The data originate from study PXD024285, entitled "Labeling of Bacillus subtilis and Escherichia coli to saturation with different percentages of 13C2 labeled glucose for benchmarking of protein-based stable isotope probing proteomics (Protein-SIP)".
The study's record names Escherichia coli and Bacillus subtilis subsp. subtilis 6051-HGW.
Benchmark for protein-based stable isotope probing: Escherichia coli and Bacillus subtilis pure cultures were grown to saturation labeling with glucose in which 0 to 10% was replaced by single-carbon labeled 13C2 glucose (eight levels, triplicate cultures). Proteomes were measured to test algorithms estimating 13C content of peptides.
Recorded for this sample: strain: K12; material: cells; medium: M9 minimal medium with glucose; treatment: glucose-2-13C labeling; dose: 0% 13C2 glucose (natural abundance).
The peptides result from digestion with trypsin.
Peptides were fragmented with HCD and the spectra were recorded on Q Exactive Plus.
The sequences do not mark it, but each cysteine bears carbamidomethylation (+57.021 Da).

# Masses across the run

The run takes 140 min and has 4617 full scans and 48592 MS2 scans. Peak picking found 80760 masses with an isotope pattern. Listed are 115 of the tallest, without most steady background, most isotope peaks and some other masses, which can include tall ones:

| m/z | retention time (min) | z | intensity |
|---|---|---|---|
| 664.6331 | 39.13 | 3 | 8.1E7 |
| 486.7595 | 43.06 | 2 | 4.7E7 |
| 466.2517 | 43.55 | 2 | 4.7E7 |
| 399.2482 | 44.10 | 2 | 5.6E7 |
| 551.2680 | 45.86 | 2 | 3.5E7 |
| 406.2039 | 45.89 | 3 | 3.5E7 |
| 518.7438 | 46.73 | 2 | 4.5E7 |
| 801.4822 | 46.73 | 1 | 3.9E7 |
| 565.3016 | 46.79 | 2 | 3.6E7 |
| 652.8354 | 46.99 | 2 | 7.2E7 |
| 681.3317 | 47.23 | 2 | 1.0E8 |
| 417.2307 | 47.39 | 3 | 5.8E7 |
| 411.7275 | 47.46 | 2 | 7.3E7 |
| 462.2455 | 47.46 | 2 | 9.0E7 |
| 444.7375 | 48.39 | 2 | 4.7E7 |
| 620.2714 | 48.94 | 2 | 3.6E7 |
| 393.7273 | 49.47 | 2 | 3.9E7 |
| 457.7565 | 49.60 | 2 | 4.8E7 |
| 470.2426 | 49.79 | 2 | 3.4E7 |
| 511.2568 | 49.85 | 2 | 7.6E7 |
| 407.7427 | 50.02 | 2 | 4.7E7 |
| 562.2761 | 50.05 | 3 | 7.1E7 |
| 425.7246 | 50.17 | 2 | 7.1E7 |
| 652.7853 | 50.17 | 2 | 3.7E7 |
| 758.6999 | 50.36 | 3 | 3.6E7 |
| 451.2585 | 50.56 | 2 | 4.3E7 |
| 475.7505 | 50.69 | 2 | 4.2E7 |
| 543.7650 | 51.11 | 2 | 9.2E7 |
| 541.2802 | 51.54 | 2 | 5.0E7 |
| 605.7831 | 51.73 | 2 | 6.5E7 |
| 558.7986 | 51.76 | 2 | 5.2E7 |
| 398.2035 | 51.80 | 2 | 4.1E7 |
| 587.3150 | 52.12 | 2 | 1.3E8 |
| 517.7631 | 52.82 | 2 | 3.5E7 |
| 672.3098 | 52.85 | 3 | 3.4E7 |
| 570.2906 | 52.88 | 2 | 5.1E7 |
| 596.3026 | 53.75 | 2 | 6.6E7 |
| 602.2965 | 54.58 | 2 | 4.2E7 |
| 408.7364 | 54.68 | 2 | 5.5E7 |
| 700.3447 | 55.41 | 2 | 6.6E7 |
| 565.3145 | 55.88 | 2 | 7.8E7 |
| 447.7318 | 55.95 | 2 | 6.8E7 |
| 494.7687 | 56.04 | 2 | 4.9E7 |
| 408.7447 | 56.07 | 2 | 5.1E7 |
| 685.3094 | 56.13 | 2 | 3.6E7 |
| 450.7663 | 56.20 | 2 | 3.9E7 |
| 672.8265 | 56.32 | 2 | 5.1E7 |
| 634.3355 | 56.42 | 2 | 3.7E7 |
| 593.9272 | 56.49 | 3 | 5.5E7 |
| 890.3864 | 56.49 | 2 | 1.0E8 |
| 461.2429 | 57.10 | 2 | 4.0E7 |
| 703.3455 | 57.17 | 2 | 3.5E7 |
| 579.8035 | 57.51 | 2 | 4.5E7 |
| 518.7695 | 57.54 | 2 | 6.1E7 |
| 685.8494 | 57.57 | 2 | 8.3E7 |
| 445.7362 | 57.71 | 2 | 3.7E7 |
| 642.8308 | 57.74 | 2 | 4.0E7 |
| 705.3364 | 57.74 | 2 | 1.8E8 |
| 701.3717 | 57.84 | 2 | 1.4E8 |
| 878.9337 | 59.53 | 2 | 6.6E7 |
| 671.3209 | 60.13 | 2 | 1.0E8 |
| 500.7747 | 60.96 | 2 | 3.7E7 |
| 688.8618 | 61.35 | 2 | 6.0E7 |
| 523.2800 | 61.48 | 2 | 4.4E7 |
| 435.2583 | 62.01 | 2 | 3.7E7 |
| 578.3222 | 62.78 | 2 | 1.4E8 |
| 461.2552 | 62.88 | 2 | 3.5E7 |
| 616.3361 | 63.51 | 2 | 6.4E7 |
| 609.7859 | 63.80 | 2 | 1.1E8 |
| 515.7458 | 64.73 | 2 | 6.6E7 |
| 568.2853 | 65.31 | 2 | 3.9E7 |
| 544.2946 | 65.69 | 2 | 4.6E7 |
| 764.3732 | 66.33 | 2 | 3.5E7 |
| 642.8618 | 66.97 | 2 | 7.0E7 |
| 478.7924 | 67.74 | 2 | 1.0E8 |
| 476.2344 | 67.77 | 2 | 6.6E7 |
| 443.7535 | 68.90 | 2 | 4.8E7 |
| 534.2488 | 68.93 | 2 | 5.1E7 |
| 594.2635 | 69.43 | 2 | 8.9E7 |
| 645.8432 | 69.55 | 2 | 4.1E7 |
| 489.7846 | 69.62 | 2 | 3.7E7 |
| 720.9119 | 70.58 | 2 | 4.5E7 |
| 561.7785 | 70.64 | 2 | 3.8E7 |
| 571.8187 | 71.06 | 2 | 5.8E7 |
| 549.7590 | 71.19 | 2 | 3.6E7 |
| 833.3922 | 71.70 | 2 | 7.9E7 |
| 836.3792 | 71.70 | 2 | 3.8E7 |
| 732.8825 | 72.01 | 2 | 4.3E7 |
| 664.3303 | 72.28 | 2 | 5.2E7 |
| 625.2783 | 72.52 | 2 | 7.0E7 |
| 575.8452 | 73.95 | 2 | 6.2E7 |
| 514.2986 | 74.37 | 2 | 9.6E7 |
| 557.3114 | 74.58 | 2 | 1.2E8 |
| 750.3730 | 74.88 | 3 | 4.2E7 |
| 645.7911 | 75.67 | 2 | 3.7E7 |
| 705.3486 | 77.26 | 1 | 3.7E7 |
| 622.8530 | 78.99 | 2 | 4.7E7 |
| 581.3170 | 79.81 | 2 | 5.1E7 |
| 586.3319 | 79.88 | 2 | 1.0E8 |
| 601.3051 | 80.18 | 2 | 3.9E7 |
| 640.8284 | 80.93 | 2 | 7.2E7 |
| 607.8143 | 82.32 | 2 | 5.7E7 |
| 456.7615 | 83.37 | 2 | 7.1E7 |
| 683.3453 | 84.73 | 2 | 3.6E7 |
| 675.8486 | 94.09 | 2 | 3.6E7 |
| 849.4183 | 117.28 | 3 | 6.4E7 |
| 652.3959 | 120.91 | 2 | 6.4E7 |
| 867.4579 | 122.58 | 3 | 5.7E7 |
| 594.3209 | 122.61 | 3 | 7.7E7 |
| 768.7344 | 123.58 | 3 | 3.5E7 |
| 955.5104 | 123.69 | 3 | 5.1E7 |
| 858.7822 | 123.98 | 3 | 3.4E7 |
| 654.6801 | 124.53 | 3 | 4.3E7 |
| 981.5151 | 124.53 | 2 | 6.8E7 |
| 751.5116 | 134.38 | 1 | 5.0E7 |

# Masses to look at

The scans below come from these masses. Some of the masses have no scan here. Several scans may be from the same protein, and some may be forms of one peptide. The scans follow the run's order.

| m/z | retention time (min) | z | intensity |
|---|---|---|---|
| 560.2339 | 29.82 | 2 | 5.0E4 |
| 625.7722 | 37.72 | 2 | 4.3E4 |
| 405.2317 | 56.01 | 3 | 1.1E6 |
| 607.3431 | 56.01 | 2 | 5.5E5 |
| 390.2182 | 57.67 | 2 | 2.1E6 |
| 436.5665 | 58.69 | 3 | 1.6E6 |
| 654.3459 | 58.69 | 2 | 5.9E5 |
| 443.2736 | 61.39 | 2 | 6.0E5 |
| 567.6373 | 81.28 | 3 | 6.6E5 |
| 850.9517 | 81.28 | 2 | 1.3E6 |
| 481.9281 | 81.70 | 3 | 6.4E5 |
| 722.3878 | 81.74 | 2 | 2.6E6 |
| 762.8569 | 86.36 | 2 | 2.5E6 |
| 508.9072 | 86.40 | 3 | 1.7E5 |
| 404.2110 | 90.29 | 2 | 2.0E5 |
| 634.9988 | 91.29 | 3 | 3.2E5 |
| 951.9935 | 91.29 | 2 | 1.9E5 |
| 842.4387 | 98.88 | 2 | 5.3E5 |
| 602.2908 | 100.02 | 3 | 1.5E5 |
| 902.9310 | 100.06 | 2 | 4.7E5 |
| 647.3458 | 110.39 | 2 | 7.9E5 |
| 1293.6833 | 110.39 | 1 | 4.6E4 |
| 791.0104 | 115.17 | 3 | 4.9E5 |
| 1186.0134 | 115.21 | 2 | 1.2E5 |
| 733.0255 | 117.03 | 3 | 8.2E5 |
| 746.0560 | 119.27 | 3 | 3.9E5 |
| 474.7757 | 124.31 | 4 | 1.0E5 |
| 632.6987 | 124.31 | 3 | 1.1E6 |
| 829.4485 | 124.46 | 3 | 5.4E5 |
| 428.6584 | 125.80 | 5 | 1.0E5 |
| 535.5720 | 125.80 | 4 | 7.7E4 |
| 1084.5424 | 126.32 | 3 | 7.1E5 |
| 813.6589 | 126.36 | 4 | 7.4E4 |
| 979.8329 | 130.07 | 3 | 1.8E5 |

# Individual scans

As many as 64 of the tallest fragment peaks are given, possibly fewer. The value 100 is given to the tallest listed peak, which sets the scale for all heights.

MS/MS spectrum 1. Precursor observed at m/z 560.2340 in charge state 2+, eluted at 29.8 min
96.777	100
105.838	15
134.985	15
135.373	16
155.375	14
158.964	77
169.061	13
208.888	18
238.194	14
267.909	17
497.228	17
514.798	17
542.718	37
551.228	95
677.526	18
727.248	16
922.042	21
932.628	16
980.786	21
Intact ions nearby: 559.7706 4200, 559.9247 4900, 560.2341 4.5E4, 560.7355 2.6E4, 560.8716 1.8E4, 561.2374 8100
Best match: no peptide assigned

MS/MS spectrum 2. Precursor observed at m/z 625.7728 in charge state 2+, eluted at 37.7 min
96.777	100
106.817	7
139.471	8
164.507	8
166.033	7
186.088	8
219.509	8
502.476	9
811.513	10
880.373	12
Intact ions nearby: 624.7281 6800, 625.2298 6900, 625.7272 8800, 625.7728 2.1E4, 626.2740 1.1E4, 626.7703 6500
Best match: NAGQTCVCANR
Match probability: 0.60
Other candidates: none of these - 0.40
Source protein: Succinate-semialdehyde dehydrogenase [NADP(+)] (gabD, P94428, Bacillus subtilis), if the peptide is right
Matched peaks: y7 = 880.373; b2 = 186.088

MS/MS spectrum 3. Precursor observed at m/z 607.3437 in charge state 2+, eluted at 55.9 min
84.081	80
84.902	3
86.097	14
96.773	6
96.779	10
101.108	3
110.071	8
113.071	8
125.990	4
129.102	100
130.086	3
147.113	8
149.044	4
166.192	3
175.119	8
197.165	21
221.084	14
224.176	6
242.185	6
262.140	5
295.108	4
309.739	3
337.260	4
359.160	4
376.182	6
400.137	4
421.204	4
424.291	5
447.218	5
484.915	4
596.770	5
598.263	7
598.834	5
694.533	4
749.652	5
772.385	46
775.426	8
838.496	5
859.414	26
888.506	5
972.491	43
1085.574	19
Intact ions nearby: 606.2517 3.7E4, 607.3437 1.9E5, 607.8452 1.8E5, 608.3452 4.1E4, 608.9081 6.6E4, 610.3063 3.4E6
Best match: KLLSPEVANDK
Match probability: 0.99
Source protein: Spermidine/putrescine-binding periplasmic protein (potD, P0AFK9)
Matched peaks: y1-18 = 129.102; imm K-17 = 84.081; y7 = 772.385; y9 = 972.491; y8 = 859.414; y10 = 1085.574; imm L/I = 86.097; y1 = 147.113; y3 = 376.182; b2 = 242.185; b2-18 = 224.176; b4-18 = 424.291; y4 = 447.218; y2 = 262.140; b8 = 838.496; prec-17(2+) = 598.834; y8-18(2+) = 421.204; b3-18 = 337.260; y3-17 = 359.160; a1 = 101.108; y1-17 = 130.086

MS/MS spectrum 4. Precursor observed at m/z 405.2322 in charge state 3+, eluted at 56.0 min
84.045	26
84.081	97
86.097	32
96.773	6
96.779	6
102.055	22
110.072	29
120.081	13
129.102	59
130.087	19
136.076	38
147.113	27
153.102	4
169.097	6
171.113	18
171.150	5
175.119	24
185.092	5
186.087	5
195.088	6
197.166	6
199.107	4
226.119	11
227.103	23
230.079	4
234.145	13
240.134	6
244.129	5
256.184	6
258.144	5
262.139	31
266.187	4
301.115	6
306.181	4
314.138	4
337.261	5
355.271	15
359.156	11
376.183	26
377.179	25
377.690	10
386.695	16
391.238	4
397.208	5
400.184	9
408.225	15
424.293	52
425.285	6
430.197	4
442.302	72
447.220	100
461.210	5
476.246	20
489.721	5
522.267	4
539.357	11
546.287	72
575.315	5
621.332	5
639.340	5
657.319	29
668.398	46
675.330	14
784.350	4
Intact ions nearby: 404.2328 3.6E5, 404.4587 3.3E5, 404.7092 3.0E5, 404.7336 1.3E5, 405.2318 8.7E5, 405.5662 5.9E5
The same neutral mass as scan 3, in a different charge state and at about the same time. The peaks in common include scan 3's y1, y2, y3 and y4.
Best match: KLLSPEVANDK
Match probability: 0.99
Source protein: Spermidine/putrescine-binding periplasmic protein (potD, P0AFK9)
Matched peaks: y4 = 447.220; imm K-17 = 84.081; y5 = 546.287; b4 = 442.302; y1-18 = 129.102; b4-18 = 424.293; b6 = 668.398; imm L/I = 86.097; y2 = 262.139; y6-18 = 657.319; y1 = 147.113; y3 = 376.183; imm E-18 = 84.045; int PE = 227.103; imm E = 102.055; y1-17 = 130.087; int VA = 171.113; y7(2+) = 386.695; b3 = 355.271; y6 = 675.330; b5 = 539.357; y3-17 = 359.156; y7-18(2+) = 377.690; int VAND = 400.184; int AND = 301.115; int PEVA = 397.208; int AN = 186.087; b3-18 = 337.261; int SP = 185.092; y2-18 = 244.129; y4-17 = 430.197; int PE-28 = 199.107; int ND = 230.079

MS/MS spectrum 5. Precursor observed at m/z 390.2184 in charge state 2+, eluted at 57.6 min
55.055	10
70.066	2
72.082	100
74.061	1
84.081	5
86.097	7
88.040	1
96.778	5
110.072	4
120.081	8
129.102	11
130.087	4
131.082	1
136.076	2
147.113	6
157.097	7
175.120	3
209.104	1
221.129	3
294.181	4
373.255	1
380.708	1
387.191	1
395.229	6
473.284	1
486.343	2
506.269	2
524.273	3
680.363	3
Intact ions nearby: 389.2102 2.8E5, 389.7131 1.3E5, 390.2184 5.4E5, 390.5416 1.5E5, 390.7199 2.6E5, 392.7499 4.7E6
Best match: VGVETFK
Match probability: 0.99
Source protein: Sulfite reductase [NADPH] hemoprotein beta-component (cysI, Q8X7U2)
Matched peaks: imm V = 72.082; a2 = 129.102; imm F = 120.081; b2 = 157.097; y1 = 147.113; y3 = 395.229; imm K-17 = 84.081; y2 = 294.181; y1-17 = 130.087; y4 = 524.273; y6 = 680.363; imm T = 74.061

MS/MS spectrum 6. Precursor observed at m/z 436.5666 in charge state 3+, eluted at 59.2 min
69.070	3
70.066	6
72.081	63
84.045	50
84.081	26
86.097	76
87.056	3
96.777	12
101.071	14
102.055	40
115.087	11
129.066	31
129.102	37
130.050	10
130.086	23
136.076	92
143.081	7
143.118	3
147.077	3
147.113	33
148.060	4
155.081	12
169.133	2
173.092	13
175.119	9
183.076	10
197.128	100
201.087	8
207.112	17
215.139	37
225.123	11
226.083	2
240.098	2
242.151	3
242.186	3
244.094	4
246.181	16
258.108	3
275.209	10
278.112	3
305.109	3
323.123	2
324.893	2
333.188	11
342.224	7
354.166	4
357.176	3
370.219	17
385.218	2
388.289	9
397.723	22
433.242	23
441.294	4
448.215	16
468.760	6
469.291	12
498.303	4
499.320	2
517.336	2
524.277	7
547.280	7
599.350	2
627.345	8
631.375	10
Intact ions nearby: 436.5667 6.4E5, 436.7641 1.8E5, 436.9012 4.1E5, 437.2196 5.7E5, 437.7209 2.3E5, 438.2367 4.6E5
Best match: EIEAAYNELKK
Match probability: 0.99
Source protein: Spermidine/putrescine-binding periplasmic protein (potD, P0AFK9)
Matched peaks: imm Y = 136.076; imm L/I = 86.097; imm E-18 = 84.045; a1 = 102.055; y1-18 = 129.102; a2 = 215.139; y1 = 147.113; imm K-17 = 84.081; y7(2+) = 433.242; y1-17 = 130.086; y6(2+) = 397.723; int EA-28 = 173.092; int AA-28 = 115.087; b2-18 = 225.123; int EA-18 = 183.076; y5 = 631.375; y2 = 275.209; y3 = 388.289; int EA = 201.087; y9-18(2+) = 524.277; int AA = 143.081; y8(2+) = 468.760; b3-18 = 354.166; int NE = 244.094; int NEL = 357.176; imm N = 87.056; int YN = 278.112; int LK = 242.186; y4-18 = 499.320; y4 = 517.336; int NE-18 = 226.083

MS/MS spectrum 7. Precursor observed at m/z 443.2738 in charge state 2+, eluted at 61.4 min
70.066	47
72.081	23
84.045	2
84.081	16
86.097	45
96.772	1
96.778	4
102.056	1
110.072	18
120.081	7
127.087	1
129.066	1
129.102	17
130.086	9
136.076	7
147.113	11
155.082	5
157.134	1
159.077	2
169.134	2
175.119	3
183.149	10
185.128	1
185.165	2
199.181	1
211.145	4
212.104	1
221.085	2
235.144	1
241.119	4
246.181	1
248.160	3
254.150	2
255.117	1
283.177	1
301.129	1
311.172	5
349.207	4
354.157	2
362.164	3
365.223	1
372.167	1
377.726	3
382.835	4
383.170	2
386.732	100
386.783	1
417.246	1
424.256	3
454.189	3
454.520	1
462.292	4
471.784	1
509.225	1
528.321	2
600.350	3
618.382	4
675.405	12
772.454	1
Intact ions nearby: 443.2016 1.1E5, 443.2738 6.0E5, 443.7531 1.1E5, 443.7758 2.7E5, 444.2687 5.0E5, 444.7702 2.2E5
Best match: LPGGVITTK
Match probability: 0.99
Source protein: Sulfite reductase [NADPH] hemoprotein beta-component (cysI, Q8X7U2)
Matched peaks: y8(2+) = 386.732; imm P = 70.066; imm L/I = 86.097; imm V = 72.081; y1-18 = 129.102; imm K-17 = 84.081; y7 = 675.405; y1 = 147.113; a2 = 183.149; y1-17 = 130.086; int PGGV = 311.172; int PG = 155.082; b2 = 211.145; y6 = 618.382; y3 = 349.207; y4 = 462.292; y8-18(2+) = 377.726; b5 = 424.256; y2 = 248.160; y8 = 772.454; int PG-28 = 127.087; int PGG = 212.104

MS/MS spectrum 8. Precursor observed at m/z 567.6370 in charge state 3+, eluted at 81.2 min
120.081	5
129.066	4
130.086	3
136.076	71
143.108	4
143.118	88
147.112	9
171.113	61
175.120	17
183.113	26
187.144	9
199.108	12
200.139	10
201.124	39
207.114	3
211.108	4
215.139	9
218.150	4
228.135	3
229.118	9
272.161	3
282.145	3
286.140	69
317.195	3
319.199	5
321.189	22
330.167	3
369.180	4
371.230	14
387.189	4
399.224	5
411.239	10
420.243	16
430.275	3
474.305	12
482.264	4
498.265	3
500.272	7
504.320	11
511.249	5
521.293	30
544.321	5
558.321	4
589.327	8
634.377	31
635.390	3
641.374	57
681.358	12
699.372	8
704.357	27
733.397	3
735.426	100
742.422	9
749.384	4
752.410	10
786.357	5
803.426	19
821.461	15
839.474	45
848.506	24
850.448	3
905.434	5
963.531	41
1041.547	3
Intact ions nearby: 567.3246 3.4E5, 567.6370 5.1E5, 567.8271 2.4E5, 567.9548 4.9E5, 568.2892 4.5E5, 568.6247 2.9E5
Best match: QVAETIGYPTPNLAAR
Match probability: 0.99
Source protein: Spermidine/putrescine-binding periplasmic protein (potD, P0AFK9)
Matched peaks: imm Y = 136.076; y6 = 641.374; y8 = 839.474; y6(2+) = 321.189; y1 = 175.120; y8(2+) = 420.243; y8-18 = 821.461; b7-18 = 681.358; a2 = 200.139; y8-18(2+) = 411.239; y7 = 742.422; b7 = 699.372; b5-18 = 511.249; y5 = 544.321; b2-17 = 211.108; y10-18 = 1041.547; b2 = 228.135; y3 = 317.195; b3-17 = 282.145; int TIG = 272.161; y4 = 430.275
Probably co-isolated: GLDITITTTAK, charge 2, m/z 567.33; its peaks: y1 = 147.112; b2 = 171.113; y2 = 218.150; b3 = 286.140; y3 = 319.199; b4 = 399.224; b5 = 500.272; y5 = 521.293; y6 = 634.377; y7 = 735.426; y8 = 848.506; y9 = 963.531

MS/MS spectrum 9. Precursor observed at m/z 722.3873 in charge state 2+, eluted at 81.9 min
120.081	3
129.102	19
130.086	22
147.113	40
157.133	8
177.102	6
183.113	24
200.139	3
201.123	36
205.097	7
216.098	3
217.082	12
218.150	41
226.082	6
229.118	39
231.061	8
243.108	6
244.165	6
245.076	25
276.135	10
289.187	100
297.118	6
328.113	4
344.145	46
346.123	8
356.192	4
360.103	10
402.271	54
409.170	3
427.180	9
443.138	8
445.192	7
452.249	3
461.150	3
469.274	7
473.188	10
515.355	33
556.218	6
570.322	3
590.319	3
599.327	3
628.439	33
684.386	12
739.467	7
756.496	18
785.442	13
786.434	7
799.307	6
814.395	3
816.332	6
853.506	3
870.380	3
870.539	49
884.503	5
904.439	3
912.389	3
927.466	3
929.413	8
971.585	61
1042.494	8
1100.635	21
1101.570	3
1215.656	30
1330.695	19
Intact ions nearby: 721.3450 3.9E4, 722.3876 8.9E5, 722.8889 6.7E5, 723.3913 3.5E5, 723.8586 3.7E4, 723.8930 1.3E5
Best match: LDDETNQLLIAAK
Match probability: 0.99
Source protein: Relaxosome protein TraY (traY, P06627)
Matched peaks: y3 = 289.187; y9 = 971.585; y4 = 402.271; y8 = 870.539; b3 = 344.145; y2 = 218.150; y1 = 147.113; b2 = 229.118; a2 = 201.123; y5 = 515.355; y6 = 628.439; y11 = 1215.656; int DE = 245.076; y1-17 = 130.086; y10 = 1100.635; y1-18 = 129.102; y12 = 1330.695; y7 = 756.496; int DE-28 = 217.082; int DDE = 360.103; b4 = 473.188; int DD = 231.061; int DET = 346.123; b8 = 929.413; a4 = 445.192; y7-17 = 739.467; int NQLL = 469.274; b7-17 = 799.307; int NQ = 243.108; b7 = 816.332; int DET-18 = 328.113; int NQL = 356.192; b8-17 = 912.389; y2-18 = 200.139; y8-17 = 853.506; y11-18(2+) = 599.327; int TN = 216.098; int DDET = 461.150

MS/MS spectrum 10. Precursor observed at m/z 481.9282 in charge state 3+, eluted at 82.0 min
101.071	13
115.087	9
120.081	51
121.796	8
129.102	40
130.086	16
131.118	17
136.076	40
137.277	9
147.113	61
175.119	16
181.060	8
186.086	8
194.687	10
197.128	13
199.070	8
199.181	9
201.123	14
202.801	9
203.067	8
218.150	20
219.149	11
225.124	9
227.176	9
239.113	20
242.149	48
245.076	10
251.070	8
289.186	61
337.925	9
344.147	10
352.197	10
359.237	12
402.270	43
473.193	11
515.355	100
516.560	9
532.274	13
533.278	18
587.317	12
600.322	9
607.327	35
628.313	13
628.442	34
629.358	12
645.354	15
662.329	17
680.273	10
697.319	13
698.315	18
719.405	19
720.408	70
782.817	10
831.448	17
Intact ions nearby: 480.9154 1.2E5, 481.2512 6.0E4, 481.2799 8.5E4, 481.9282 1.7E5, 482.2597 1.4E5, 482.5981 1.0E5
The same neutral mass as scan 9, at another charge and at about the same time. The peaks in common include scan 9's b3, b4, y1, y2, y3, y4, y5 and y6.
Best match: LDDETNQLLIAAK
Match probability: 0.99
Source protein: Relaxosome protein TraY (traY, P06627)
Matched peaks: y5 = 515.355; y3 = 289.186; y1 = 147.113; y4 = 402.270; y1-18 = 129.102; y6 = 628.442; y2 = 218.150; y1-17 = 130.086; a2 = 201.123; imm Q = 101.071; b4 = 473.193; b3 = 344.147
Probably co-isolated: THLTEDVINAAEK, charge 3, m/z 480.92; its peaks: b2 = 239.113; b3 = 352.197; y5 = 532.274; y6 = 645.354; b6 = 697.319

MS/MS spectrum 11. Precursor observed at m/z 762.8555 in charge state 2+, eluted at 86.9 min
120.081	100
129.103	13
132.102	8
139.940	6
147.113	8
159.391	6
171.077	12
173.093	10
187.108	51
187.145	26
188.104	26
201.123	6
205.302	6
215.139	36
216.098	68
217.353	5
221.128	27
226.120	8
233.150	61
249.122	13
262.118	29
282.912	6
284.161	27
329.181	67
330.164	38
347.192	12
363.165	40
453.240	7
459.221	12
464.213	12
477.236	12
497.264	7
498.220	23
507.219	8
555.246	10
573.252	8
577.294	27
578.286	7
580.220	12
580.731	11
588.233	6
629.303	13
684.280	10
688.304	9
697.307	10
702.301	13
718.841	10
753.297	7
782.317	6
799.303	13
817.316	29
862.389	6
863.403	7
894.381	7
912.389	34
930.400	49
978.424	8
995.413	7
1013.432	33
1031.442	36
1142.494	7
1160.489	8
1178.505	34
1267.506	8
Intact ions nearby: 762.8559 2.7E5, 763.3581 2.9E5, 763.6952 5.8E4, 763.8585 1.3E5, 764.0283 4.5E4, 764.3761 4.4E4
Best match: EADKEEDITFNTL
Match probability: 0.99
Source protein: Relaxosome protein TraY (traY, P06627)
Matched peaks: imm F = 120.081; int NT = 216.098; y3-18 = 329.181; y2 = 233.150; b8 = 930.400; int TFN = 363.165; y3-17 = 330.164; b9 = 1031.442; y2-18 = 215.139; b8-18 = 912.389; b10 = 1178.505; b9-18 = 1013.432; b7 = 817.316; int FN = 262.118; y5-18 = 577.294; int TF-28 = 221.128; int NT-28 = 188.104; b7-18 = 799.303; b6 = 702.301; int TF = 249.122; int TFNT = 464.213; y4-17 = 477.236; y3 = 347.192; b5-18 = 555.246; b12(2+) = 697.307; b6-18 = 684.280; a2 = 173.093; b12-18(2+) = 688.304; b5 = 573.252; b10-18 = 1160.489; y1 = 132.102; b9-18(2+) = 507.219; y5-17 = 578.286

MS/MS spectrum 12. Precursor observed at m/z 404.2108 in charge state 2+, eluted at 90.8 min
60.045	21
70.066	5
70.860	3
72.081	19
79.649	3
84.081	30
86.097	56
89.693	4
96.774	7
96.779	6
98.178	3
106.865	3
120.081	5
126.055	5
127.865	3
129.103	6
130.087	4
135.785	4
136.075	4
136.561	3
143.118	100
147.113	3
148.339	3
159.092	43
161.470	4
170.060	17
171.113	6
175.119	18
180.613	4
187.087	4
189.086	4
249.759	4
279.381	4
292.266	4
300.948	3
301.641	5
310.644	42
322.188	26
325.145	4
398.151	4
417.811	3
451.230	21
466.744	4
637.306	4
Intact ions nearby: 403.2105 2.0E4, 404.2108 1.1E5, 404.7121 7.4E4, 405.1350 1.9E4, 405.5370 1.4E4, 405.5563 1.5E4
Best match: unassigned

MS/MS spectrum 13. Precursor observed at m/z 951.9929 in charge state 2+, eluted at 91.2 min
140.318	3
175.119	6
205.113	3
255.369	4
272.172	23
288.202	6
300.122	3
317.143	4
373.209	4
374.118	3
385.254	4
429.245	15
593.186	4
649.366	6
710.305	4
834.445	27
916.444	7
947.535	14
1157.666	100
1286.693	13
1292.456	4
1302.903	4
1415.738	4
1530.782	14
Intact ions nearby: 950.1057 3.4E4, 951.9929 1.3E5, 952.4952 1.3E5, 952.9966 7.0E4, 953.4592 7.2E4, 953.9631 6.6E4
Best match: VATTDEEPILGQTYLPR
Match probability: 0.99
Source protein: Sulfite reductase [NADPH] hemoprotein beta-component (cysI, Q8X7U2)
Matched peaks: y10 = 1157.666; y7 = 834.445; y2 = 272.172; y8 = 947.535; y13 = 1530.782; y11 = 1286.693; y1 = 175.119; y5 = 649.366; y12 = 1415.738; b4 = 373.209; y3 = 385.254; int DEE = 374.118

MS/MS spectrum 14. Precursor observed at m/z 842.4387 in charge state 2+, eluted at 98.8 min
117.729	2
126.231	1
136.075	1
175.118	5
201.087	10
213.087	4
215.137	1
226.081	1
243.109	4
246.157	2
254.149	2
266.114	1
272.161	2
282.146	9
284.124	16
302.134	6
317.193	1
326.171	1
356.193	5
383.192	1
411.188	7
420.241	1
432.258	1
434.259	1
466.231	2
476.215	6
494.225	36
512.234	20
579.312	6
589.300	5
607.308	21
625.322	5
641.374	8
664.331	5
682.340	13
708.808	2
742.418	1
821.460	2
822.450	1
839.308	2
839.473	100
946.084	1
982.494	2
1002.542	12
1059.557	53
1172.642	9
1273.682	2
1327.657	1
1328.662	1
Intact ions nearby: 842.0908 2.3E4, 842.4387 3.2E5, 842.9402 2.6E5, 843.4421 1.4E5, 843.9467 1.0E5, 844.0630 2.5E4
Compared with scan 8, this peptide measures about 17.03 Da lighter. Shared peaks include scan 8's y1, y3, y6, y7, y8 and y8(2+). Shifted by that mass: that scan's b7 to 682.340.
Best match: [Gln->pyro-Glu]-QVAETIGYPTPNLAAR
Match probability: 0.99
Source protein: Spermidine/putrescine-binding periplasmic protein (potD, P0AFK9)
Matched peaks: y8 = 839.473; y10 = 1059.557; b5-18 = 494.225; b6-18 = 607.308; b5 = 512.234; int AET-18 = 284.124; b7 = 682.340; y9 = 1002.542; int AE = 201.087; y11 = 1172.642; b3 = 282.146; y6 = 641.374; b4 = 411.188; int AET = 302.134; b7-18 = 664.331; y1 = 175.118; b6 = 625.322; a3 = 254.149; int TIG = 272.161; y2 = 246.157; y12 = 1273.682; y8-18 = 821.460; y3 = 317.193; y8(2+) = 420.241; y7 = 742.418; a4 = 383.192; imm Y = 136.075; y8-17 = 822.450; int TI = 215.137

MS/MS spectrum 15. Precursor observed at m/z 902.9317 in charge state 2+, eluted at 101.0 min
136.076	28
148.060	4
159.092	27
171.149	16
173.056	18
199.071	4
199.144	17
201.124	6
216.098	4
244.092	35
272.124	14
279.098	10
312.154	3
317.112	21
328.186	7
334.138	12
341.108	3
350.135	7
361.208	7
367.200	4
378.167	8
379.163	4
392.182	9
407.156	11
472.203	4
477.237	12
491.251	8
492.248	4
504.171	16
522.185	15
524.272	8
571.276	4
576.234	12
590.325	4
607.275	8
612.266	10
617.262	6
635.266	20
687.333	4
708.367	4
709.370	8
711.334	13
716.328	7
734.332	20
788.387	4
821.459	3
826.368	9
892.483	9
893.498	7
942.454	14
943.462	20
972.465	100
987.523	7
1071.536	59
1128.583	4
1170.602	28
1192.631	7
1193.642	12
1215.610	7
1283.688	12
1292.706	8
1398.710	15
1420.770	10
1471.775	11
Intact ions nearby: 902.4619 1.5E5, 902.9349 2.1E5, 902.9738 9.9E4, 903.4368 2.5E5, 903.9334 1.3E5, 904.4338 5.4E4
Best match: DGAYDLVVPSTYYVDK
Match probability: 0.99
Source protein: Spermidine/putrescine-binding periplasmic protein (potD, P0AFK9)
Matched peaks: y8 = 972.465; y9 = 1071.536; b3 = 244.092; imm Y = 136.076; y10 = 1170.602; b7 = 734.332; b6 = 635.266; b2 = 173.056; int VV = 199.144; b5-18 = 504.171; int VV-28 = 171.149; b5 = 522.185; y12 = 1398.710; int PSTYYV = 711.334; y11 = 1283.688; b4 = 407.156; int PSTYY = 612.266; int YD = 279.098; int YDL = 392.182; a6 = 607.275; y4 = 524.272; int YVD = 378.167; int YDLV = 491.251; b7-18 = 716.328; int AYD = 350.135; y3 = 361.208; int DLV = 328.186; b6-18 = 617.262; y5 = 687.333; y6 = 788.387; a4 = 379.163; a3 = 216.098

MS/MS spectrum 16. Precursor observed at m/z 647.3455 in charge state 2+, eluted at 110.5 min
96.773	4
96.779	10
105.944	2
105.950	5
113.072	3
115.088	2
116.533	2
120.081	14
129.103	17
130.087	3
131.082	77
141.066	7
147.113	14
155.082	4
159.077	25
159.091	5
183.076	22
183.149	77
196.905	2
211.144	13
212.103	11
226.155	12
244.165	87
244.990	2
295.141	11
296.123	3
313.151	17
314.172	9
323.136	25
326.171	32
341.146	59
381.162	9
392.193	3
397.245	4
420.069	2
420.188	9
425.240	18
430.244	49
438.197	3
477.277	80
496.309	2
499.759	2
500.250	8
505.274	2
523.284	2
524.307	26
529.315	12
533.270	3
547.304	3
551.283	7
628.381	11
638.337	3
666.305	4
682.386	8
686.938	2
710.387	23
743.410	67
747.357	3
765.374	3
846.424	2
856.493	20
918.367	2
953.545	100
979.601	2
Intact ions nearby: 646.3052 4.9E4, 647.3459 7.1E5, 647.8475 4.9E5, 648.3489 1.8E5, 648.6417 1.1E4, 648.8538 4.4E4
Best match: [Gln->pyro-Glu]-QAGTPIDVVWPK
Match probability: 0.99
Source protein: Spermidine/putrescine-binding periplasmic protein (potD, P0AFK9)
Matched peaks: y8 = 953.545; y2 = 244.165; y8(2+) = 477.277; int GT-28 = 131.082; int PI-28 = 183.149; y6 = 743.410; b4 = 341.146; y3 = 430.244; int PID = 326.171; int PIDVV = 524.307; int GT = 159.077; b4-18 = 323.136; int PIDVVW = 710.387; b2 = 183.076; y7 = 856.493; int PIDV = 425.240; y1-18 = 129.103; a4 = 313.151; y1 = 147.113; int PI = 211.144; y4 = 529.315; y2-18 = 226.155; y5 = 628.381; a3 = 212.103; int DVV = 314.172; b5-18 = 420.188; int DVVW = 500.250; b6 = 551.283; int GT-18 = 141.066; imm W = 159.091; b7 = 666.305; a2 = 155.082; y10-18(2+) = 547.304; y1-17 = 130.087; prec-18(2+) = 638.337; b5 = 438.197; b8 = 765.374; b6-18 = 533.270; a6 = 523.284

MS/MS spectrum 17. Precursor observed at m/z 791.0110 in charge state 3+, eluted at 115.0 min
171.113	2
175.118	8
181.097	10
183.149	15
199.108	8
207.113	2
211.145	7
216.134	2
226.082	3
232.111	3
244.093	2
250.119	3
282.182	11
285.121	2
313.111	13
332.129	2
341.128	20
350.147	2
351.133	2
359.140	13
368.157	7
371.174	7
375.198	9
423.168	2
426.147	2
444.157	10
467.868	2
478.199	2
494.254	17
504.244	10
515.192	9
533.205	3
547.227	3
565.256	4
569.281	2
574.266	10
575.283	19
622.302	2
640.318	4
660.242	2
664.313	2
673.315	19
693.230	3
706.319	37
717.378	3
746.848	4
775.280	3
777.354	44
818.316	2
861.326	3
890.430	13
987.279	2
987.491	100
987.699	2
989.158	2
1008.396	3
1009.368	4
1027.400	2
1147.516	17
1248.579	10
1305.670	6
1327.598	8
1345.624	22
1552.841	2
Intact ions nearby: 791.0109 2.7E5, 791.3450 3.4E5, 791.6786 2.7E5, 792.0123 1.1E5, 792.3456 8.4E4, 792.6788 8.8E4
Best match: ENSMACVSFPTCPLAMAEAER
Match probability: 0.99
Source protein: Sulfite reductase [NADPH] hemoprotein beta-component (cysI, Q8X7U2)
Matched peaks: y9 = 987.491; y7 = 777.354; y6 = 706.319; y12 = 1345.624; int PTC-18 = 341.128; y12(2+) = 673.315; y5 = 575.283; y10 = 1147.516; y9(2+) = 494.254; int PL-28 = 183.149; b3-18 = 313.111; y8 = 890.430; int PTC = 359.140; int PLA = 282.182; y11 = 1248.579; y4 = 504.244; int PT-18 = 181.097; b4-18 = 444.157; y10(2+) = 574.266; b5-18 = 515.192; y3 = 375.198; y1 = 175.118; y12-18 = 1327.598; int PT = 199.108; int CPL = 371.174; int PL = 211.145; b9-17 = 1009.368; y10-18(2+) = 565.256; y13(2+) = 746.848; b5 = 533.205; b2-18 = 226.082; b6 = 693.230; b7-17 = 775.280; b8-18 = 861.326; b9-18 = 1008.396; int PT-28 = 171.113; int MAE = 332.129; b2 = 244.093; y12-18(2+) = 664.313

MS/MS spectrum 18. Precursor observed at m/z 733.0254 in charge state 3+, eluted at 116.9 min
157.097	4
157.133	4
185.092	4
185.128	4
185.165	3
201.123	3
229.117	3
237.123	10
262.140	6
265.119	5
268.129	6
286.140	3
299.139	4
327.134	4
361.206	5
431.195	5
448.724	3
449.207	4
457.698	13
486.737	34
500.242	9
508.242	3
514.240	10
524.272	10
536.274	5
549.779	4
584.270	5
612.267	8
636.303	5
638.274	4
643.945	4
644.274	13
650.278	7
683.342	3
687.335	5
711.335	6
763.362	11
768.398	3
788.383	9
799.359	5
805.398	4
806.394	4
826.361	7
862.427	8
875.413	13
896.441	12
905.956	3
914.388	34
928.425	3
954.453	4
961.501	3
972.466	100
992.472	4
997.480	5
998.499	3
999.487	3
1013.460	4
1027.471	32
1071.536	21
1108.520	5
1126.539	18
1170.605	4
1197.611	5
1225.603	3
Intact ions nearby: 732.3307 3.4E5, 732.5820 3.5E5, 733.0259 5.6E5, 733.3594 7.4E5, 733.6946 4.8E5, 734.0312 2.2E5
Compared with scan 15, this peptide measures about 392.21 Da heavier. Shared peaks include scan 15's y3, y4, y5, y6, y8, y9 and y10. Moved by the same mass: that scan's b3 to 636.303 (b6 here), b4 to 799.359 (b7 here), b5 to 914.388 (b8 here), b6 to 1027.471 (b9 here), b7 to 1126.539 (b10 here).
Best match: TYKDGAYDLVVPSTYYVDK
Match probability: 0.99
Source protein: Spermidine/putrescine-binding periplasmic protein (potD, P0AFK9)
Matched peaks: y8 = 972.466; b8 = 914.388; y8(2+) = 486.737; b9 = 1027.471; y9 = 1071.536; b10 = 1126.539; b8(2+) = 457.698; y7 = 875.413; b9(2+) = 514.240; y4 = 524.272; a2 = 237.123; y6 = 788.383; int PSTYY = 612.267; int PST-18 = 268.129; int PSTYYV = 711.335; y2 = 262.140; a11 = 1197.611; b2 = 265.119; b6 = 636.303; b10-18 = 1108.520; b7 = 799.359; y5 = 687.335; y3 = 361.206; y9(2+) = 536.274; y8-18 = 954.453; int PS = 185.092; int PSTY = 449.207; y10 = 1170.605; int PS-28 = 157.097; int YY-28 = 299.139; int YY = 327.134; int DL = 229.117; b4 = 508.242; int DL-28 = 201.123; b11 = 1225.603; int PST = 286.140

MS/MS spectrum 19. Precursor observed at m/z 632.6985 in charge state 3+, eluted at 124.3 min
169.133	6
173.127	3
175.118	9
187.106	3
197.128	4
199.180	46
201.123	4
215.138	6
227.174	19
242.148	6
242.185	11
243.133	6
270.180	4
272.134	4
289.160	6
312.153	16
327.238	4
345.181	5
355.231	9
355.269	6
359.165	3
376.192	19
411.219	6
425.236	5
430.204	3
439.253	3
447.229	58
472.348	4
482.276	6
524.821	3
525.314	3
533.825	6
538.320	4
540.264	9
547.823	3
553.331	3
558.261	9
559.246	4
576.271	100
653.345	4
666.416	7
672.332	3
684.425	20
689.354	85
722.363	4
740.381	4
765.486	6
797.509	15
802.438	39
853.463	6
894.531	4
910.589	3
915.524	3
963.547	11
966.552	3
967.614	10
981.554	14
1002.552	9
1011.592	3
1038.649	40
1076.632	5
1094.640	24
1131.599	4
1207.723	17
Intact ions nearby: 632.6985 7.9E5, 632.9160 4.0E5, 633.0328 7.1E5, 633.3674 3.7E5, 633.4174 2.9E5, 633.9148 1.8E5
Best match: LKLPVDVESLLIEASNR
Match probability: 0.99
Source protein: Relaxosome protein TraY (traY, P06627)
Matched peaks: y5 = 576.271; y6 = 689.354; y4 = 447.229; int LL-28 = 199.180; y7 = 802.438; b10 = 1094.640; y3 = 376.192; int LL = 227.174; b11 = 1207.723; int PVD = 312.153; b9 = 981.554; b9-18 = 963.547; b2 = 242.185; int PVDVE = 540.264; y1 = 175.118; y5-18 = 558.261; y9 = 1002.552; b6 = 666.416; int IE = 243.133; b9-18(2+) = 482.276; b7 = 765.486; b3-18(2+) = 169.133; int PVDV = 411.219; y2 = 289.160; int IE-28 = 215.138; b3 = 355.269; int LPVD = 425.236; b10-18 = 1076.632; y6(2+) = 345.181; b8 = 894.531; y2-17 = 272.134; int SL = 201.123; y5-17 = 559.246; y10 = 1131.599; int PV = 197.128; b10(2+) = 547.823; y3-17 = 359.165; y8 = 915.524; b8-17(2+) = 439.253; int SL-28 = 173.127; y4-17 = 430.204; y6-17 = 672.332

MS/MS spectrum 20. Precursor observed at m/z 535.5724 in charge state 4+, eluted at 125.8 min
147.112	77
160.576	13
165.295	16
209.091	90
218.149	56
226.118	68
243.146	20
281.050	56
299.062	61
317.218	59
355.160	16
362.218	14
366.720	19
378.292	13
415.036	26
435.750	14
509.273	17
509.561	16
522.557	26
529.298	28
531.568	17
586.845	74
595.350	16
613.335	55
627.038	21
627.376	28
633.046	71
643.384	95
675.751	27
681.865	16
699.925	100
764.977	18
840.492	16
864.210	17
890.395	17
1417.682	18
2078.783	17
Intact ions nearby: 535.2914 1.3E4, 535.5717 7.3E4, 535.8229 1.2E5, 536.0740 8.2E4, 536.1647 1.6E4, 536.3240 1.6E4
Best match: NKEGALKLINFLLRPDVAK
Match probability: 0.99
Source protein: Spermidine/putrescine-binding periplasmic protein (potD, P0AFK9)
Matched peaks: y12(2+) = 699.925; y11(2+) = 643.384; y1 = 147.112; y10(2+) = 586.845; y17(3+) = 633.046; b2-17 = 226.118; y3 = 317.218; y2 = 218.149; b6 = 613.335; y5 = 529.298; y18(3+) = 675.751; b2 = 243.146; b3-17 = 355.160; b7-18(2+) = 362.218

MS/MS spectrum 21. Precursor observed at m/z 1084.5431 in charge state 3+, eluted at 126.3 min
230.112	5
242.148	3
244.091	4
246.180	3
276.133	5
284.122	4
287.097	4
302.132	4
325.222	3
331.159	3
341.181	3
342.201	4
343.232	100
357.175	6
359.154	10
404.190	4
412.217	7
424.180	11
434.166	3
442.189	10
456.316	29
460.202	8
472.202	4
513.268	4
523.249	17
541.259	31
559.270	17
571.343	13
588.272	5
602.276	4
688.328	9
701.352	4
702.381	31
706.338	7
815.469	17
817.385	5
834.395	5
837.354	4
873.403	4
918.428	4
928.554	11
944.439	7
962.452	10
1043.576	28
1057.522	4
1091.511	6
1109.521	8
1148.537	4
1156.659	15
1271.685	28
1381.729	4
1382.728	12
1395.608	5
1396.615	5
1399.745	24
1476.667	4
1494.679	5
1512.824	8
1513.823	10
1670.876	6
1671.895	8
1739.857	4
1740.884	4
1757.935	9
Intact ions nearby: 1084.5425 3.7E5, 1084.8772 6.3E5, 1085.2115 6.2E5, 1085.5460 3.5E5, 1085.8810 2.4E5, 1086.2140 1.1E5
Best match: SAAETVFQQFGGGDVSGTLQDIDLIMDIPVK
Match probability: 0.99
Source protein: Flagellar motor switch protein FliN (fliN, P15070)
Matched peaks: y3 = 343.232; b6-18 = 541.259; y6 = 702.381; y4 = 456.316; y11 = 1271.685; y9 = 1043.576; y12 = 1399.745; b6 = 559.270; y7 = 815.469; y10 = 1156.659; y5 = 571.343; y12-17 = 1382.728; y8 = 928.554; b5-18 = 442.189; b4 = 359.154; y13 isotope = 1513.823; b9 = 962.452; b7-18 = 688.328; y16 = 1757.935; b10 = 1109.521; y13 = 1512.824; b5 = 460.202; b9-18 = 944.439; b7 = 706.338; b10-18 = 1091.511; int LQD = 357.175; b3 = 230.112; b14 isotope = 1396.615; b15 = 1494.679; b8 = 834.395; b14 = 1395.608; int FQ = 276.133; int FQQ = 404.190; b15-18 = 1476.667; y12-18 = 1381.729; int AET-18 = 284.122; int QD = 244.091; int GGGD = 287.097; int QDID = 472.202; int IDL = 342.201; int AET = 302.132; b11-18 = 1148.537; y2 = 246.180; y3-18 = 325.222; int LQ = 242.148; a4 = 331.159

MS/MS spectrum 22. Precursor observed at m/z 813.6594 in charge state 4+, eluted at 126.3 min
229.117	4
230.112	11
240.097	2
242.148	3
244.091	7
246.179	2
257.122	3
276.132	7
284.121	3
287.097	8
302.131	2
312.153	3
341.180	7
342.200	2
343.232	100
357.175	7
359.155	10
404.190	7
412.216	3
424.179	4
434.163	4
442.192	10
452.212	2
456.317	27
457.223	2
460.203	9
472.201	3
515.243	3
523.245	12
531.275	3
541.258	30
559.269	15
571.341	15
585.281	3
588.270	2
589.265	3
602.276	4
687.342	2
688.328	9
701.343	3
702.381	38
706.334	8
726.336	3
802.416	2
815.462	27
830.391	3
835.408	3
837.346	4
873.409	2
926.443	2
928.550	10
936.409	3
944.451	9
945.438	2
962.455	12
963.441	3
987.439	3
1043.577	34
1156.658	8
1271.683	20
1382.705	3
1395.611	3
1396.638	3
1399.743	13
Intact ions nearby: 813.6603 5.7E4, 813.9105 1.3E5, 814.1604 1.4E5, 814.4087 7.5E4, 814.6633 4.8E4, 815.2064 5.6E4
Same neutral mass as scan 21, at another charge and at about the same time. Shared peaks include that scan's y5, y6, y7, y8, y9, y10, y11 and y12.
Best match: SAAETVFQQFGGGDVSGTLQDIDLIMDIPVK
Match probability: 0.99
Source protein: Flagellar motor switch protein FliN (fliN, P15070)
Matched peaks: y3 = 343.232; y6 = 702.381; y9 = 1043.577; b6-18 = 541.258; y4 = 456.317; y7 = 815.462; y11 = 1271.683; b6 = 559.269; y5 = 571.341; y12 = 1399.743; b9 = 962.455; b3 = 230.112; y8 = 928.550; b4 = 359.155; b5-18 = 442.192; b7-18 = 688.328; b5 = 460.203; b9-18 = 944.451; b7 = 706.334; int GGGD = 287.097; y10 = 1156.658; int FQQ = 404.190; int LQD = 357.175; int QD = 244.091; int FQ = 276.132; int DI = 229.117; int LQ = 242.148; int QDID = 472.201; y12-17 = 1382.705; int QQ = 257.122; b14 = 1395.611; int AET-18 = 284.121; a6 = 531.275; int AET = 302.131; y2 = 246.179; int DIDL = 457.223; int IDL = 342.200

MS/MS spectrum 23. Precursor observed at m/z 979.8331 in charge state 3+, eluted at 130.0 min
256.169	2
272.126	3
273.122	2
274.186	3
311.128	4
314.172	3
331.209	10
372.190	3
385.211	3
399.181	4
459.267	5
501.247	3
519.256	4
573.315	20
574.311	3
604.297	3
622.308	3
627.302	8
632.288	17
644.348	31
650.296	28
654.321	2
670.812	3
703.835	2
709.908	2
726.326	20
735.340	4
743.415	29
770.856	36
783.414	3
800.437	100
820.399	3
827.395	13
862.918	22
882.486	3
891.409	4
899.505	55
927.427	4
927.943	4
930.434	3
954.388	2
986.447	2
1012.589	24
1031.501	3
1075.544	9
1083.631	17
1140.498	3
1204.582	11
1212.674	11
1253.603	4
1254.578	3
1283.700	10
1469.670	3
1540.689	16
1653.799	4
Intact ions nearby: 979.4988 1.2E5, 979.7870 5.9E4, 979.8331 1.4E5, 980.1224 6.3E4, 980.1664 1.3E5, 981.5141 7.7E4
Best match: unknown

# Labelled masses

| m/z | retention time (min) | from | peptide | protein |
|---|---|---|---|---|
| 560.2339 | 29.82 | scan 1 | unassigned | - |
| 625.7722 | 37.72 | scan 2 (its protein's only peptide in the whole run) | NAGQTCVCANR (uncertain) | gabD, if the peptide is right (rests on one peptide) |
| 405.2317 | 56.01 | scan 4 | KLLSPEVANDK | potD |
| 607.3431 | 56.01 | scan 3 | KLLSPEVANDK | potD |
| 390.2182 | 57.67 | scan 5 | VGVETFK | cysI |
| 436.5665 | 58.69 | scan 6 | EIEAAYNELKK | potD |
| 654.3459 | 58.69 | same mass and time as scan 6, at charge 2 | EIEAAYNELKK | potD |
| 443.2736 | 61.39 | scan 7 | LPGGVITTK | cysI |
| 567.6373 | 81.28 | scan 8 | QVAETIGYPTPNLAAR | potD |
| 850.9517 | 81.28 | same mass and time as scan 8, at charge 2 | QVAETIGYPTPNLAAR | potD |
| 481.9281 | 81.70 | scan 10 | LDDETNQLLIAAK | traY |
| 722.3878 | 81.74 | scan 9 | LDDETNQLLIAAK | traY |
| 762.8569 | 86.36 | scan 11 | EADKEEDITFNTL | traY |
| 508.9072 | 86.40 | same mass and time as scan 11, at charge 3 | EADKEEDITFNTL | traY |
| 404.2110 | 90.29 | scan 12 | unassigned | - |
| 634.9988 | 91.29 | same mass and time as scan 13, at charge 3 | VATTDEEPILGQTYLPR | cysI |
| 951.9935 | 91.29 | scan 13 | VATTDEEPILGQTYLPR | cysI |
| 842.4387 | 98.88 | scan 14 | [Gln->pyro-Glu]-QVAETIGYPTPNLAAR | potD |
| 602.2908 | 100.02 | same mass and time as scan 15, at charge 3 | DGAYDLVVPSTYYVDK | potD |
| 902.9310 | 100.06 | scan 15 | DGAYDLVVPSTYYVDK | potD |
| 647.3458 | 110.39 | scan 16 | [Gln->pyro-Glu]-QAGTPIDVVWPK | potD |
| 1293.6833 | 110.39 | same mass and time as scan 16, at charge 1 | [Gln->pyro-Glu]-QAGTPIDVVWPK | potD |
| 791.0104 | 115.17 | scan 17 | ENSMACVSFPTCPLAMAEAER | cysI |
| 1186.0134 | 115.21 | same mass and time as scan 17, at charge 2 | ENSMACVSFPTCPLAMAEAER | cysI |
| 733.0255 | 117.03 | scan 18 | TYKDGAYDLVVPSTYYVDK | potD |
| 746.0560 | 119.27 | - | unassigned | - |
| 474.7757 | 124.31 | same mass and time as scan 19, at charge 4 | LKLPVDVESLLIEASNR | traY |
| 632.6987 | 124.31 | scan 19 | LKLPVDVESLLIEASNR | traY |
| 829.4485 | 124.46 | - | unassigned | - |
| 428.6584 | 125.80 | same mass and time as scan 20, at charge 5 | NKEGALKLINFLLRPDVAK | potD |
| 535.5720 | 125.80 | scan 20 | NKEGALKLINFLLRPDVAK | potD |
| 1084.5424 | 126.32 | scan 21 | SAAETVFQQFGGGDVSGTLQDIDLIMDIPVK | fliN |
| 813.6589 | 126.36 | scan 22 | SAAETVFQQFGGGDVSGTLQDIDLIMDIPVK | fliN |
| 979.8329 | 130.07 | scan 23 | unassigned | - |

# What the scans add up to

- Scans 3, 4, 6, 8, 14, 15, 16, 18 and 20: 7 peptides of Spermidine/putrescine-binding periplasmic protein (potD, P0AFK9). These scans cover residues 71-89, 191-201, 238-249 and 267-312 of its 348 residues.
- Scans 5, 7, 13 and 17: 4 peptides of Sulfite reductase [NADPH] hemoprotein beta-component (cysI, Q8X7U2). These scans cover residues 86-94, 198-214, 314-320 and 429-449 of its 570 residues.
- Scans 9, 10, 11 and 19: 3 peptides of Relaxosome protein TraY (traY, P06627). These scans cover residues 16-32, 74-86 and 119-131 of its 131 residues.